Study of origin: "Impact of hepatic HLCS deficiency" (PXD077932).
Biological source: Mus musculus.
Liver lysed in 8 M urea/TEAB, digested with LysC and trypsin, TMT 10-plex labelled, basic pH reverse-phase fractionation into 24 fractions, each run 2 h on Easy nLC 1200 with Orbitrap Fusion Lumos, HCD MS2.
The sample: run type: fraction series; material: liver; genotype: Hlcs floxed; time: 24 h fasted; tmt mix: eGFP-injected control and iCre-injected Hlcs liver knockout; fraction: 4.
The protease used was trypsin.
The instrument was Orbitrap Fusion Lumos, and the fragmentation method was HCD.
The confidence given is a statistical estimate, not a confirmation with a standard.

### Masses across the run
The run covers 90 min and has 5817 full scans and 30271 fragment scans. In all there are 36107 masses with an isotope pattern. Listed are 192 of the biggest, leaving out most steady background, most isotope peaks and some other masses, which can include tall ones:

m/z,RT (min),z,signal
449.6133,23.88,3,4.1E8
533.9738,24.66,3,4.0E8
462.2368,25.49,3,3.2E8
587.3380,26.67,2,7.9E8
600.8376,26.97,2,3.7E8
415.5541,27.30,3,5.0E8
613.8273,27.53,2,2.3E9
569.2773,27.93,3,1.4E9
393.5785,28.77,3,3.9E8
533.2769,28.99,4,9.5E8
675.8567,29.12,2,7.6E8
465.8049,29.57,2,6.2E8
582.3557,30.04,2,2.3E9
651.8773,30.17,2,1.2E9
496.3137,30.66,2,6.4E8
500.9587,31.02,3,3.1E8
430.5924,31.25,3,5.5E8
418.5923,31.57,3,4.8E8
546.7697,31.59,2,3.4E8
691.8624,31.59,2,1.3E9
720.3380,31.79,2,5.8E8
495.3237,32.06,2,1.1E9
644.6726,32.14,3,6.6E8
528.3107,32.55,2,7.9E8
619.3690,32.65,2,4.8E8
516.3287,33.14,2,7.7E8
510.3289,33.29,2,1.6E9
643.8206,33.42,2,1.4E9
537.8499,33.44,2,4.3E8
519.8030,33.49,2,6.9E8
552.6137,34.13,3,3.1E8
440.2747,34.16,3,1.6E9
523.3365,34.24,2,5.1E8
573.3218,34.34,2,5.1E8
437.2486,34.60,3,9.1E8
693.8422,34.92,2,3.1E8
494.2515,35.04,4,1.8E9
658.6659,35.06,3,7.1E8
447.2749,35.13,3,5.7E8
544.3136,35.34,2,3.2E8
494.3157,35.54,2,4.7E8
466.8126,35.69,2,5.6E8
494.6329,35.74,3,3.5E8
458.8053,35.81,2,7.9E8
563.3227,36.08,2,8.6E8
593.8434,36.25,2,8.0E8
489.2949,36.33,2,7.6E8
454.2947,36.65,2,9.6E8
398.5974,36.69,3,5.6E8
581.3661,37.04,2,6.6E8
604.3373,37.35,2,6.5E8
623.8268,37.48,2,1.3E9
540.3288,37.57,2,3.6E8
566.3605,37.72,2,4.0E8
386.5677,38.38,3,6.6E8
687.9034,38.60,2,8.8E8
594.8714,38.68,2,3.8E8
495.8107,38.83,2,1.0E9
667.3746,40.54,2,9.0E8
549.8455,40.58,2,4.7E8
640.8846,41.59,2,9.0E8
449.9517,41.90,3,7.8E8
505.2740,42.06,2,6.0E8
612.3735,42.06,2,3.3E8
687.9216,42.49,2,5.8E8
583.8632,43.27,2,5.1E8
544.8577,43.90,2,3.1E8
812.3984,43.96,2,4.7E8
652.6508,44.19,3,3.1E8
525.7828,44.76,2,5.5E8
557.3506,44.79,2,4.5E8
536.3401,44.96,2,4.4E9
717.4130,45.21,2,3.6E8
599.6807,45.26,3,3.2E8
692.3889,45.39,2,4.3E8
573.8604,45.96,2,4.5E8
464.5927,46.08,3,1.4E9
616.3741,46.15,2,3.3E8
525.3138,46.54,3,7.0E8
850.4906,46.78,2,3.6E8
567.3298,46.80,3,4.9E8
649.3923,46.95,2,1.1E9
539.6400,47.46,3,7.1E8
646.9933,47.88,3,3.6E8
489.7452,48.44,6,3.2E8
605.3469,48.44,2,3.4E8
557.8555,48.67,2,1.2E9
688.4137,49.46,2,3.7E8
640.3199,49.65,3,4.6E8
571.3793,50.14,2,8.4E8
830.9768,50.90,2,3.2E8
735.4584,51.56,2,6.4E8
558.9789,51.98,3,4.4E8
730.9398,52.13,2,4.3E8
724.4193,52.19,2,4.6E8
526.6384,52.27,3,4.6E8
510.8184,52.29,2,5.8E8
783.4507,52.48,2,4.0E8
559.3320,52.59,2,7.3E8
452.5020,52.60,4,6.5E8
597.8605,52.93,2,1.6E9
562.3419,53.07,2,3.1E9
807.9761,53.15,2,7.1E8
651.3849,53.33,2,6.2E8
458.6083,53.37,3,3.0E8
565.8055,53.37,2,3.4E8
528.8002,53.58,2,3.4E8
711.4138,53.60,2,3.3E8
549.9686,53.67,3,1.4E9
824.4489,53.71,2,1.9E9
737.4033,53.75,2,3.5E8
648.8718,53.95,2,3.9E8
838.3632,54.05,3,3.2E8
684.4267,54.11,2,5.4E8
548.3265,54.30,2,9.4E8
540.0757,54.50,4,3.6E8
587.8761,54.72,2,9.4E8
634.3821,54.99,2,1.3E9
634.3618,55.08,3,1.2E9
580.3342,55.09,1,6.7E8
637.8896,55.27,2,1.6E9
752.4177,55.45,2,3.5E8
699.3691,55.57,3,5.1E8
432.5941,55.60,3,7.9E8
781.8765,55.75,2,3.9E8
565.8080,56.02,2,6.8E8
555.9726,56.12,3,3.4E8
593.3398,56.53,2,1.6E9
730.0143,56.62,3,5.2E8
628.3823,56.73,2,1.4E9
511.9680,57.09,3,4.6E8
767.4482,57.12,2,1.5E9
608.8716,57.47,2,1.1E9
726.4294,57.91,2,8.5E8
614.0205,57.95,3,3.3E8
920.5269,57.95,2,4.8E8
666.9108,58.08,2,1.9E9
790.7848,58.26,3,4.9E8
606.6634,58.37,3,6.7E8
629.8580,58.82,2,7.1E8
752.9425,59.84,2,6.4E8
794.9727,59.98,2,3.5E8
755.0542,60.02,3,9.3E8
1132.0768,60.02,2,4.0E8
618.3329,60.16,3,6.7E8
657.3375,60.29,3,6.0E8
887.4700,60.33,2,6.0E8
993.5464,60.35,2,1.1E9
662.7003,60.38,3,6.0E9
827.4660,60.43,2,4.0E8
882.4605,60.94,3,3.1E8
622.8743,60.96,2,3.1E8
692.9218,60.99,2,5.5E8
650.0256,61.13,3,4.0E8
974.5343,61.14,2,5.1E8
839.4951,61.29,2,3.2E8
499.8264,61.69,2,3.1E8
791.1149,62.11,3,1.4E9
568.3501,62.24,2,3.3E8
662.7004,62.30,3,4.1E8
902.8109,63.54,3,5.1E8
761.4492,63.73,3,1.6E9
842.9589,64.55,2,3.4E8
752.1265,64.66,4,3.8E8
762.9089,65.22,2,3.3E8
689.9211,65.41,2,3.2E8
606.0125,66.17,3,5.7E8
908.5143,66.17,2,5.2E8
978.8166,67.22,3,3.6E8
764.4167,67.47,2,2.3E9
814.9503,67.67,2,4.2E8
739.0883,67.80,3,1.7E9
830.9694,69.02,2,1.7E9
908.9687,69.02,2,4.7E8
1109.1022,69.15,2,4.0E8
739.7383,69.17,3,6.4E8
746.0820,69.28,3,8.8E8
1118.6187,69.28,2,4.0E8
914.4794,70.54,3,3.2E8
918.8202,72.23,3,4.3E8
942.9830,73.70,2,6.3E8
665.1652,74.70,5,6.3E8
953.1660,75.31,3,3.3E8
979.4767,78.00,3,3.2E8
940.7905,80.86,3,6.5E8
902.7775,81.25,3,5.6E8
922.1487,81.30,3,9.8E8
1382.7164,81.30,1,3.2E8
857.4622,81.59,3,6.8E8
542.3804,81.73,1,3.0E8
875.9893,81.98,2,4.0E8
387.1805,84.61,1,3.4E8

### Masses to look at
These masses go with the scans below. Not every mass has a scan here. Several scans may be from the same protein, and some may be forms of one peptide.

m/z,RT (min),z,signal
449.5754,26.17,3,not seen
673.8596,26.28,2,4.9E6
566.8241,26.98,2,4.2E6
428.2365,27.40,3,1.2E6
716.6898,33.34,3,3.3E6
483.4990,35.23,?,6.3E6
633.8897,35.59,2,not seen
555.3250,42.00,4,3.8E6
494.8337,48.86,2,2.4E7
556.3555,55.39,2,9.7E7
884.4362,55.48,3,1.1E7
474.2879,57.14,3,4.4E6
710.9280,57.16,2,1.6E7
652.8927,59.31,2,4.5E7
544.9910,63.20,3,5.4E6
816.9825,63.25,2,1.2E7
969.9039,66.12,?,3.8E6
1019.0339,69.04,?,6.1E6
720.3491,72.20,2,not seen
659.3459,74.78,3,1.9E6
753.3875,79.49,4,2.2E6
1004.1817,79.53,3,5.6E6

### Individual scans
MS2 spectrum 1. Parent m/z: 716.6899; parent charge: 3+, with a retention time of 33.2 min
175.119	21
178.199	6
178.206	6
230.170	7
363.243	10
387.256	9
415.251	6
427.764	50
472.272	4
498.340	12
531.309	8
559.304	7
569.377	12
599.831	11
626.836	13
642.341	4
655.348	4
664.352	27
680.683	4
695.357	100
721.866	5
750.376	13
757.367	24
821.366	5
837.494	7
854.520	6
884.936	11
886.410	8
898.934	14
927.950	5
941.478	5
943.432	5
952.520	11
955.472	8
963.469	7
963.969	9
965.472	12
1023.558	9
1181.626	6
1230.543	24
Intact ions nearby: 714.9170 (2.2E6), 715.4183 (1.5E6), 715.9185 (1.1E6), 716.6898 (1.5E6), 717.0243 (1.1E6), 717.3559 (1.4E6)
Hits: {"[+229.1629]-GQGSM[+15.9949]DEGTADERAPLIR": "near certain"}
From: Lysosome membrane protein 2 (Scarb2, O35114)
Annotation:
y1: 175.119
y4: 498.340
y5: 569.377
y6++: 363.243
y7: 854.520
y7++: 427.764
y11++: 599.831
y12++: 664.352
y13++: 721.866
b2: 415.251
b3: 472.272
b4: 559.304
b6: 821.366
y7-NH3: 837.494
y8-NH3: 952.520
y9-NH3: 1023.558
y11-NH3: 1181.626
y12-H2O++: 655.348
b5-CH4SO: 642.341
b6-CH4SO: 757.367
b7-CH4SO: 886.410
b8-CH4SO: 943.432
b11-CH4SO: 1230.543
a2: 387.256
a4: 531.309
prec-CH4SO+++: 695.357
tag ion: 230.170

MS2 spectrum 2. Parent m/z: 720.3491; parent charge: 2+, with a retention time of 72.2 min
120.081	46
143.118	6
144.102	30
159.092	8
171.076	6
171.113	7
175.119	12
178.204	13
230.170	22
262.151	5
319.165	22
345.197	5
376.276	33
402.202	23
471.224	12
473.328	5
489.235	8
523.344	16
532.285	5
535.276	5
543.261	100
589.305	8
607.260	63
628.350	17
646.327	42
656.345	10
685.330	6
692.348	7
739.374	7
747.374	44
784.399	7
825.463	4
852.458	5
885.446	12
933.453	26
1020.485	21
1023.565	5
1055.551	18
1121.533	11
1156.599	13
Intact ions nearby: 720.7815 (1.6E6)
Hits: unidentified

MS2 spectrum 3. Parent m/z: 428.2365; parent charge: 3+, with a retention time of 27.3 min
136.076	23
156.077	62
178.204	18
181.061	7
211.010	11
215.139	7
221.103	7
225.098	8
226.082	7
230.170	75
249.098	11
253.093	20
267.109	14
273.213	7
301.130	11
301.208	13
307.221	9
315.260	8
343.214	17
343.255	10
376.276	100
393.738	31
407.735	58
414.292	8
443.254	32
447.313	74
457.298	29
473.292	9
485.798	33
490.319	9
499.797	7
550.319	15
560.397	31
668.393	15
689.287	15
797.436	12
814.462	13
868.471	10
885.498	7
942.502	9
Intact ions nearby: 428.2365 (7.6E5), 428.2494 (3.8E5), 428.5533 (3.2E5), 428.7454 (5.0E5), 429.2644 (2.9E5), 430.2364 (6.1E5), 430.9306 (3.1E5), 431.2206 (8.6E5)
Hits: no peptide assigned

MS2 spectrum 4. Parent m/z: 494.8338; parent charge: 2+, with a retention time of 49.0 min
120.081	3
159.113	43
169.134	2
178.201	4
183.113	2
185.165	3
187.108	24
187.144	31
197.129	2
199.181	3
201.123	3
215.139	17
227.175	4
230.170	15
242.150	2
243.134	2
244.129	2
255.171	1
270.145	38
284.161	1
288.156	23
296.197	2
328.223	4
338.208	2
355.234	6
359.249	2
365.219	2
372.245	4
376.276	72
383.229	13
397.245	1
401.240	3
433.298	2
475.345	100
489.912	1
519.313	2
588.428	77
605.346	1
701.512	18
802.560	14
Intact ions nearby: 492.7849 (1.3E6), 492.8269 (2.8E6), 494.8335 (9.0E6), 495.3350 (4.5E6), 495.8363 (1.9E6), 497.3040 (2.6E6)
Hits: {"SVTLLVK[+229.1629]": "near certain"}
From: T-complex protein 1 subunit zeta (Cct6a, P80317) (or a close relative)
Annotation:
y1: 376.276
y2: 475.345
y3: 588.428
y4: 701.512
y5: 802.560
b2: 187.108
b3: 288.156
b4: 401.240
y1-NH3: 359.249
b3-H2O: 270.145
b4-H2O: 383.229
a2: 159.113
int. VT-H2O: 183.113
int. TL-CO: 187.144
int. TL-H2O: 197.129
int. LL-CO: 199.181
int. VT: 201.123
int. TL: 215.139
int. LL: 227.175
int. TLL: 328.223
tag ion: 230.170

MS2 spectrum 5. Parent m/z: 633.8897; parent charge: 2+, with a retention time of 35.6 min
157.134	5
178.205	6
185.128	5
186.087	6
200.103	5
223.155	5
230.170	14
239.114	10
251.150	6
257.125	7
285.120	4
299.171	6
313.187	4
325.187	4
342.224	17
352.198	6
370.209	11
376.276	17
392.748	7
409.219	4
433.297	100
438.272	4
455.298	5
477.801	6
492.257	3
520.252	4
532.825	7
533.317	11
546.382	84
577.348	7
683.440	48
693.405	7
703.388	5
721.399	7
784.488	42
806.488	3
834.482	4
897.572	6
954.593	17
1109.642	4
Hits: {"LAQGLTHLGK[+229.1629]": "near certain"}
From: 26S proteasome non-ATPase regulatory subunit 2 (Psmd2, Q8VDM4)
Annotation:
y1: 376.276
y2: 433.297
y3: 546.382
y4: 683.440
y5: 784.488
y5++: 392.748
y6: 897.572
y7: 954.593
y7++: 477.801
y9++: 577.348
b2: 185.128
b3: 313.187
b4: 370.209
b7: 721.399
b8: 834.482
y8-H2O++: 532.825
y8-NH3++: 533.317
b4-H2O: 352.198
b7-H2O: 703.388
a2: 157.134
a7: 693.405
a8: 806.488
int. QG: 186.087
int. AQ: 200.103
int. HL-CO: 223.155
int. TH: 239.114
int. HL: 251.150
int. AQG: 257.125
int. QGL: 299.171
int. GLTH: 409.219
tag ion: 230.170

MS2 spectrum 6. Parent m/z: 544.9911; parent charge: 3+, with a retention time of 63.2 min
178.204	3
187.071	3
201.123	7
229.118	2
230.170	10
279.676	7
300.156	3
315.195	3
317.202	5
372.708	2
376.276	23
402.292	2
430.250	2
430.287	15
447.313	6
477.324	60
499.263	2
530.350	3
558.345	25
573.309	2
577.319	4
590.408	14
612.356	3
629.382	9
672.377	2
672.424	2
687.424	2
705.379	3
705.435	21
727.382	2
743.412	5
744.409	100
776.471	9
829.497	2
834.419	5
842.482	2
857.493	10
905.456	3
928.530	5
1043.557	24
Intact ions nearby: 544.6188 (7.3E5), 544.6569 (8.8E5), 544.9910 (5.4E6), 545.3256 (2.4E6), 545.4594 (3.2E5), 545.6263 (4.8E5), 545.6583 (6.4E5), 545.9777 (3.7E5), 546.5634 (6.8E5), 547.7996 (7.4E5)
Hits: {"[+229.1629]-SLQADLADITK[+229.1629]": "near certain"}
From: N-acetyltransferase family 8 member 2 (Nat8f2, Q8CHQ9)
Annotation:
y1: 376.276
y2: 477.324
y3: 590.408
y4: 705.435
y5: 776.471
b1: 317.202
b2: 430.287
b3: 558.345
b4: 629.382
b5: 744.409
b6: 857.493
b7: 928.530
b8: 1043.557
y4-H2O: 687.424
b4-NH3: 612.356
b5-NH3: 727.382
a2: 402.292
a3: 530.350
a6: 829.497
int. AD: 187.071
int. DL-CO: 201.123
int. DL: 229.118
int. ADL: 300.156
tag ion: 230.170

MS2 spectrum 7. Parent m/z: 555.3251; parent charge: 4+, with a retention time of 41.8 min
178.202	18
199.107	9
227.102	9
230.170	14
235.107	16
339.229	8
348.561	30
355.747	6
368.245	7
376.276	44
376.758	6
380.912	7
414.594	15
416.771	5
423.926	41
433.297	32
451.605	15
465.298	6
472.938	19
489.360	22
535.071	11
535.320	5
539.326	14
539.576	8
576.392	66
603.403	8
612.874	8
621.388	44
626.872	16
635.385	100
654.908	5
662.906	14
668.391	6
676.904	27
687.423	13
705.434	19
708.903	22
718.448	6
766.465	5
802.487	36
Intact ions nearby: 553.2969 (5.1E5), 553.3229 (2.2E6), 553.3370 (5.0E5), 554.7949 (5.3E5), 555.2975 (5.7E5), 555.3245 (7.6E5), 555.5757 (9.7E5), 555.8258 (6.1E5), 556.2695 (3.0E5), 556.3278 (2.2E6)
Hits: {"[+229.1629]-RLPRPPPPEM[+15.9949]PESLK[+229.1629]": "near certain"}
From: Solute carrier family 25 member 3 (Slc25a3, Q8VEM8)
Annotation:
y1: 376.276
y2: 489.360
y3: 576.392
y4: 705.434
y5: 802.487
b4++: 376.758
b7+++: 348.561
b8+++: 380.912
b9++: 635.385
b9+++: 423.926
b10++: 708.903
b10+++: 472.938
y4-H2O: 687.423
b4-NH3++: 368.245
b5-NH3++: 416.771
b6-NH3++: 465.298
b9-NH3++: 626.872
prec-CH4SO++++: 539.326
int. PE-CO: 199.107
int. PE: 227.102
tag ion: 230.170
prec-CH4SO++++ iso1: 539.576

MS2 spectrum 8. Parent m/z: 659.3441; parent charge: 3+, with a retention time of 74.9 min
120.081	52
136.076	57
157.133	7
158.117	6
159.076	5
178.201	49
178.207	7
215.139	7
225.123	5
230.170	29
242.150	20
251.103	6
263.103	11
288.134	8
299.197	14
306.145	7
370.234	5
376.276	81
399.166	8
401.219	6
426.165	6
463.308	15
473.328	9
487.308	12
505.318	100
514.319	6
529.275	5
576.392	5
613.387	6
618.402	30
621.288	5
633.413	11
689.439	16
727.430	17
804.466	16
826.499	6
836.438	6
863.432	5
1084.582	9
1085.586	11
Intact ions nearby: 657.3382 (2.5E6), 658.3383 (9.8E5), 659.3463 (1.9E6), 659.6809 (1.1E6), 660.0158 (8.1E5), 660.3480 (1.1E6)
Hits: {"IQFGTLSDYFDALEK[+229.1629]": "very likely"}
From: Alpha-mannosidase 2 (Man2a1, P27046)
Annotation:
y1: 376.276
y2: 505.318
y3: 618.402
y4: 689.439
y5: 804.466
b2: 242.150
y2-H2O: 487.308
b2-NH3: 225.123
b5-H2O: 529.275
int. GT: 159.076
int. TL: 215.139
int. FD: 263.103
int. FGT-H2O: 288.134
int. FGT: 306.145
int. DYF: 426.165
immonium F: 120.081
immonium Y: 136.076
tag ion: 230.170

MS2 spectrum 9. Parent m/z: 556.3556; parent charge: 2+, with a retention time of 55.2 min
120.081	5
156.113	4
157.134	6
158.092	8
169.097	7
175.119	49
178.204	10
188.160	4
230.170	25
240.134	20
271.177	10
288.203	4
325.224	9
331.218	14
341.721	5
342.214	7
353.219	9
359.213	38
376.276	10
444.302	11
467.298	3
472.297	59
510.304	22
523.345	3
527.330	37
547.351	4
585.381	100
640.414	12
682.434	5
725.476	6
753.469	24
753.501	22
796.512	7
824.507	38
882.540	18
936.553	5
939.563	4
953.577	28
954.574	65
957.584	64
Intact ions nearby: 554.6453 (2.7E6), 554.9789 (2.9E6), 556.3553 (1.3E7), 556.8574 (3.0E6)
Hits: {"[+229.1629]-ELIPAAIR": "near certain"}
From: N-acetyltransferase family 8 member 2 (Nat8f2, Q8CHQ9)
Annotation:
y1: 175.119
y2: 288.203
y5: 527.330
y6: 640.414
y7: 753.501
b1: 359.213
b2: 472.297
b3: 585.381
b4: 682.434
b5: 753.469
b6: 824.507
y1-NH3: 158.092
y2-NH3: 271.177
y3-NH3: 342.214
y5-NH3: 510.304
a1: 331.218
a2: 444.302
a5: 725.476
a6: 796.512
prec-H2O++: 547.351
int. PA: 169.097
int. PAA: 240.134
int. IPAA: 353.219
tag ion: 230.170

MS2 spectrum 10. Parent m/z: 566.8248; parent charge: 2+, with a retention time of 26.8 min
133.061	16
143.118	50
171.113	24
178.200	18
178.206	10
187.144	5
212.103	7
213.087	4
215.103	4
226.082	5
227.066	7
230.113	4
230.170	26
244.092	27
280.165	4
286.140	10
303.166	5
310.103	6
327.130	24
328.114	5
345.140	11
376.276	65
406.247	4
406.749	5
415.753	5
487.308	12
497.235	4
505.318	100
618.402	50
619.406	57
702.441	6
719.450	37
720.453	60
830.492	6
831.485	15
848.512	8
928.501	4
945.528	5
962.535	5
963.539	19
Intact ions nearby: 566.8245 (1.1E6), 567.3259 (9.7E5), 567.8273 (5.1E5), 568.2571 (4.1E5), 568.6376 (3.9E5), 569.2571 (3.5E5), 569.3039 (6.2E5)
Hits: {"AVDQTIEK[+229.1629]": "near certain"}
From: Lysosome membrane protein 2 (Scarb2, O35114)
Annotation:
y1: 376.276
y2: 505.318
y3: 618.402
y4: 719.450
y6: 962.535
b2: 171.113
b3: 286.140
y2-H2O: 487.308
b5-H2O: 497.235
a2: 143.118
int. QT-H2O: 212.103
int. VD: 215.103
int. QT: 230.113
int. DQ: 244.092
int. DQT-H2O: 327.130
int. DQT: 345.140
tag ion: 230.170

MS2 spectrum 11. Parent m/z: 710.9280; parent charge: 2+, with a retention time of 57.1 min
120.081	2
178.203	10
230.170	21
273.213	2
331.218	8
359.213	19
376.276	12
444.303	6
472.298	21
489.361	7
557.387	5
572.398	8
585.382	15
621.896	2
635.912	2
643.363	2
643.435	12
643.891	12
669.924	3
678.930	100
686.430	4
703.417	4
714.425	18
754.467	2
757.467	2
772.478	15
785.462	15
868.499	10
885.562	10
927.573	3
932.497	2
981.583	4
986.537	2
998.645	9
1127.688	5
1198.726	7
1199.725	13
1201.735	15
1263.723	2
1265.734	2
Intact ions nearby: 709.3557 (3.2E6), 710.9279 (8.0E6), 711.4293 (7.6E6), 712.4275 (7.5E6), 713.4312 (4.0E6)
Hits: {"[+229.1629]-ELIEAM[+15.9949]LK[+229.1629]": "near certain"}
From: Lysosome membrane protein 2 (Scarb2, O35114)
Annotation:
y1: 376.276
y2: 489.361
b1: 359.213
b2: 472.298
b3: 585.382
b4: 714.425
b5: 785.462
b6: 932.497
y3-CH4SO: 572.398
y4-CH4SO: 643.435
y5-CH4SO: 772.478
y6-CH4SO: 885.562
y7-CH4SO: 998.645
b6-CH4SO: 868.499
b7-CH4SO: 981.583
a1: 331.218
a2: 444.303
a3: 557.387
a4: 686.430
a5: 757.467
prec-CH4SO++: 678.930
tag ion: 230.170

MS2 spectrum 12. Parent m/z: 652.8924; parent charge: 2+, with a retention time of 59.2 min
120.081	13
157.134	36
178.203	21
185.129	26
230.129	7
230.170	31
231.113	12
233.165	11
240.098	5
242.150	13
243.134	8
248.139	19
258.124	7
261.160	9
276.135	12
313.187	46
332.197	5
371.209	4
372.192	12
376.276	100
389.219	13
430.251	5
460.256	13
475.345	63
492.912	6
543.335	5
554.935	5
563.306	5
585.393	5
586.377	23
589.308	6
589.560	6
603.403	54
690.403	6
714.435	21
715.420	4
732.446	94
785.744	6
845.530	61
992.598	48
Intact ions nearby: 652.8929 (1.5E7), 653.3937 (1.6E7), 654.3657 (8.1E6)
Hits: {"ALQFLEQVK[+229.1629]": "near certain"}
From: T-complex protein 1 subunit zeta (Cct6a, P80317)
Annotation:
y1: 376.276
y2: 475.345
y3: 603.403
y4: 732.446
y5: 845.530
y6: 992.598
b2: 185.129
b3: 313.187
b4: 460.256
y3-H2O: 585.393
y3-NH3: 586.377
y4-H2O: 714.435
y4-NH3: 715.420
a2: 157.134
int. FL-CO: 233.165
int. LQ: 242.150
int. LE: 243.134
int. QF-CO: 248.139
int. FL: 261.160
int. QF: 276.135
int. LQF: 389.219
immonium F: 120.081
tag ion: 230.170

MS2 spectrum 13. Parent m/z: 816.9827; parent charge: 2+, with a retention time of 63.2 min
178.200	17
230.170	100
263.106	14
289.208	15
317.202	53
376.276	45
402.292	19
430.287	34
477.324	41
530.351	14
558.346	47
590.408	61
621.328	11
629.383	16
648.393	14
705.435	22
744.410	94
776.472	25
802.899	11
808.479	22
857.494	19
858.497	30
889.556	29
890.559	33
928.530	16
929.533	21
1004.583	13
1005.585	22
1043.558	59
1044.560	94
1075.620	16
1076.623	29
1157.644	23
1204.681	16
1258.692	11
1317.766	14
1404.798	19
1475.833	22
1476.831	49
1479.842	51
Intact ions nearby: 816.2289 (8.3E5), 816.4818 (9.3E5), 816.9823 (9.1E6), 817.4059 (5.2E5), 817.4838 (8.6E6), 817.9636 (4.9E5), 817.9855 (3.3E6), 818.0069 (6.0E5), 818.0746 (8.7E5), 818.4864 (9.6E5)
Same neutral mass as scan 6, at another charge and at about the same time. The peaks in common include scan 6's b6, b7, b8, y1, y2, y3, y4 and y5.
Hits: {"[+229.1629]-SLQADLADITK[+229.1629]": "near certain"}
From: N-acetyltransferase family 8 member 2 (Nat8f2, Q8CHQ9)
Annotation:
y1: 376.276
y2: 477.324
y3: 590.408
y4: 705.435
y5: 776.472
y6: 889.556
y7: 1004.583
y8: 1075.620
b1: 317.202
b2: 430.287
b3: 558.346
b4: 629.383
b5: 744.410
b6: 857.494
b7: 928.530
b8: 1043.558
a1: 289.208
a2: 402.292
a3: 530.351
tag ion: 230.170

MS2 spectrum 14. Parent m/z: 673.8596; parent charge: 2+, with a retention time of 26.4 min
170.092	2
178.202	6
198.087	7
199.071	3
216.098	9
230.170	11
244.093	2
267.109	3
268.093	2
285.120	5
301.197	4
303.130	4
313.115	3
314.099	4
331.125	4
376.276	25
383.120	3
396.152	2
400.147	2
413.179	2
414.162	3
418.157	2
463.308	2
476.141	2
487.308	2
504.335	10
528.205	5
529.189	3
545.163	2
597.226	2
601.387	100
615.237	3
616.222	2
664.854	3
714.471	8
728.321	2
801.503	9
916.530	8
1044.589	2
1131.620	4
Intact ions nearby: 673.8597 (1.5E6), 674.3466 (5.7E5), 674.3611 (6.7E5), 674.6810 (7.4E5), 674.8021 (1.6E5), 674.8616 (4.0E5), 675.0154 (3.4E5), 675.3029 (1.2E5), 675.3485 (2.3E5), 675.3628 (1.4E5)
Hits: {"QSSQDSLPQK[+229.1629]": "near certain"}
From: Alpha-mannosidase 2 (Man2a1, P27046)
Annotation:
y1: 376.276
y2: 504.335
y3: 601.387
y4: 714.471
y5: 801.503
y6: 916.530
y7: 1044.589
y8: 1131.620
b2: 216.098
b3: 303.130
y2-NH3: 487.308
b2-H2O: 198.087
b2-NH3: 199.071
b3-H2O: 285.120
b4-H2O: 413.179
b4-NH3: 414.162
b5-H2O: 528.205
b5-NH3: 529.189
b6-H2O: 615.237
b6-NH3: 616.222
b7-H2O: 728.321
prec-H2O++: 664.854
int. QD: 244.093
int. SQD-H2O: 313.115
int. SQD: 331.125
int. SSQD: 418.157
tag ion: 230.170

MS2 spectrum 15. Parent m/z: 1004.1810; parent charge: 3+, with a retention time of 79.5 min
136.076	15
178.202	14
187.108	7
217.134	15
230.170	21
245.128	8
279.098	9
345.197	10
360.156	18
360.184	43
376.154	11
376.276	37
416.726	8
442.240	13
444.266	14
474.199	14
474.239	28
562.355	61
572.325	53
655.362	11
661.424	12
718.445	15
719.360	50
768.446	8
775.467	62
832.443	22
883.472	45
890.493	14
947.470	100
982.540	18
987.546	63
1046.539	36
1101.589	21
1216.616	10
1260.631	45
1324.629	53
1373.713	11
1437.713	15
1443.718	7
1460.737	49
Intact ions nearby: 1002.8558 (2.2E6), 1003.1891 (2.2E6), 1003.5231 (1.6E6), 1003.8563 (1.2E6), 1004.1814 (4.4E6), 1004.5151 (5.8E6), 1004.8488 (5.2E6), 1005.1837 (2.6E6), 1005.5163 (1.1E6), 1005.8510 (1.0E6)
Hits: {"[+229.1629]-DVQM[+15.9949]LDVYDLIPFDNPDGGVWK[+229.1629]": "near certain"}
From: Alpha-mannosidase 2 (Man2a1, P27046)
Annotation:
y1: 376.276
y2: 562.355
y3: 661.424
y4: 718.445
y5: 775.467
y6: 890.493
y7: 987.546
y8: 1101.589
y9: 1216.616
y11: 1460.737
b1: 345.197
b2: 444.266
b3: 572.325
b4: 719.360
b5: 832.443
b6: 947.470
b7: 1046.539
b9: 1324.629
b10: 1437.713
y11-NH3: 1443.718
b4-CH4SO: 655.362
b5-CH4SO: 768.446
b6-CH4SO: 883.472
b7-CH4SO: 982.540
b9-CH4SO: 1260.631
b10-CH4SO: 1373.713
int. PF-CO: 217.134
int. PF: 245.128
int. YD: 279.098
int. PFD: 360.156
int. M[+15.9949]LD: 376.154
int. PFDN: 474.199
immonium Y: 136.076
tag ion: 230.170

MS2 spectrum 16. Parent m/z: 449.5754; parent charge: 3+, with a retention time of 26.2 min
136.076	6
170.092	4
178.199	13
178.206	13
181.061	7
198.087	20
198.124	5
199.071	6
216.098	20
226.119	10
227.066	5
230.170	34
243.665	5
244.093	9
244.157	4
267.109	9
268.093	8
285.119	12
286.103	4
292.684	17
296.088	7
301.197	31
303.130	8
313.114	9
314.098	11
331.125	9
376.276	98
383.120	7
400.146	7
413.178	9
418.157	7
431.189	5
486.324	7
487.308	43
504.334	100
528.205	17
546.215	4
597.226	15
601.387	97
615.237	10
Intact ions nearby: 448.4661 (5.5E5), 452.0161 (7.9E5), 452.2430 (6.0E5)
Same neutral mass as scan 14, in a different charge state and at about the same time. Shared peaks include scan 14's b2, b3, y1, y2 and y3.
Hits: {"QSSQDSLPQK[+229.1629]": "near certain"}
From: Alpha-mannosidase 2 (Man2a1, P27046)
Annotation:
y1: 376.276
y2: 504.334
y3: 601.387
y3++: 301.197
b2: 216.098
b3: 303.130
b4: 431.189
b5: 546.215
y2-H2O: 486.324
y2-NH3: 487.308
y2-NH3++: 244.157
y3-NH3++: 292.684
b2-H2O: 198.087
b2-NH3: 199.071
b3-H2O: 285.119
b3-NH3: 286.103
b4-H2O: 413.178
b5-H2O: 528.205
b6-H2O: 615.237
int. PQ-CO: 198.124
int. PQ: 226.119
int. QD: 244.093
int. SQD-H2O: 313.114
int. SQD: 331.125
int. SSQD: 418.157
tag ion: 230.170

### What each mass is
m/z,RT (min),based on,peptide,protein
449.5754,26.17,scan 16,QSSQDSLPQK[+229.1629],Man2a1
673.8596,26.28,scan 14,QSSQDSLPQK[+229.1629],Man2a1
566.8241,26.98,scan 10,AVDQTIEK[+229.1629],Scarb2
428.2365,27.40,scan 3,unknown,-
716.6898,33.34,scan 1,[+229.1629]-GQGSM[+15.9949]DEGTADERAPLIR,Scarb2
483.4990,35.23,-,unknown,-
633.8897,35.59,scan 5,LAQGLTHLGK[+229.1629],Psmd2
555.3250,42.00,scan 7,[+229.1629]-RLPRPPPPEM[+15.9949]PESLK[+229.1629],Slc25a3
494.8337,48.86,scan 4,SVTLLVK[+229.1629],Cct6a (or a close relative)
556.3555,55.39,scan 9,[+229.1629]-ELIPAAIR,Nat8f2
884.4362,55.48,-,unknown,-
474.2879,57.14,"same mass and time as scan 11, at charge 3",[+229.1629]-ELIEAM[+15.9949]LK[+229.1629],Scarb2
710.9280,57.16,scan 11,[+229.1629]-ELIEAM[+15.9949]LK[+229.1629],Scarb2
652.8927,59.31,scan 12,ALQFLEQVK[+229.1629],Cct6a
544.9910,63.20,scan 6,[+229.1629]-SLQADLADITK[+229.1629],Nat8f2
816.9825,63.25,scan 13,[+229.1629]-SLQADLADITK[+229.1629],Nat8f2
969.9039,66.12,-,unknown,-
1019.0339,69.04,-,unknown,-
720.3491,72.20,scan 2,unknown,-
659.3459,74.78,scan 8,IQFGTLSDYFDALEK[+229.1629],Man2a1
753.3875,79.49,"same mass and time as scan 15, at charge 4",[+229.1629]-DVQM[+15.9949]LDVYDLIPFDNPDGGVWK[+229.1629],Man2a1
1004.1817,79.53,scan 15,[+229.1629]-DVQM[+15.9949]LDVYDLIPFDNPDGGVWK[+229.1629],Man2a1

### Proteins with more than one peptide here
- Scans 1, 10 and 11: 3 peptides of Lysosome membrane protein 2 (Scarb2, O35114). These scans cover residues 32-39, 154-161 and 460-477 of its 478 residues.
- Scans 4 and 12: 2 peptides of T-complex protein 1 subunit zeta (Cct6a, P80317). These scans cover residues 130-138 and 371-377 of its 531 residues. 1 of the peptides could also come from a close relative.
- Scans 6, 9 and 13: 2 peptides of N-acetyltransferase family 8 member 2 (Nat8f2, Q8CHQ9). These scans cover residues 27-34 and 89-99 of its 238 residues.
- Scans 8, 14, 15 and 16: 3 peptides of Alpha-mannosidase 2 (Man2a1, P27046). These scans cover residues 127-148, 458-472 and 628-637 of its 1150 residues.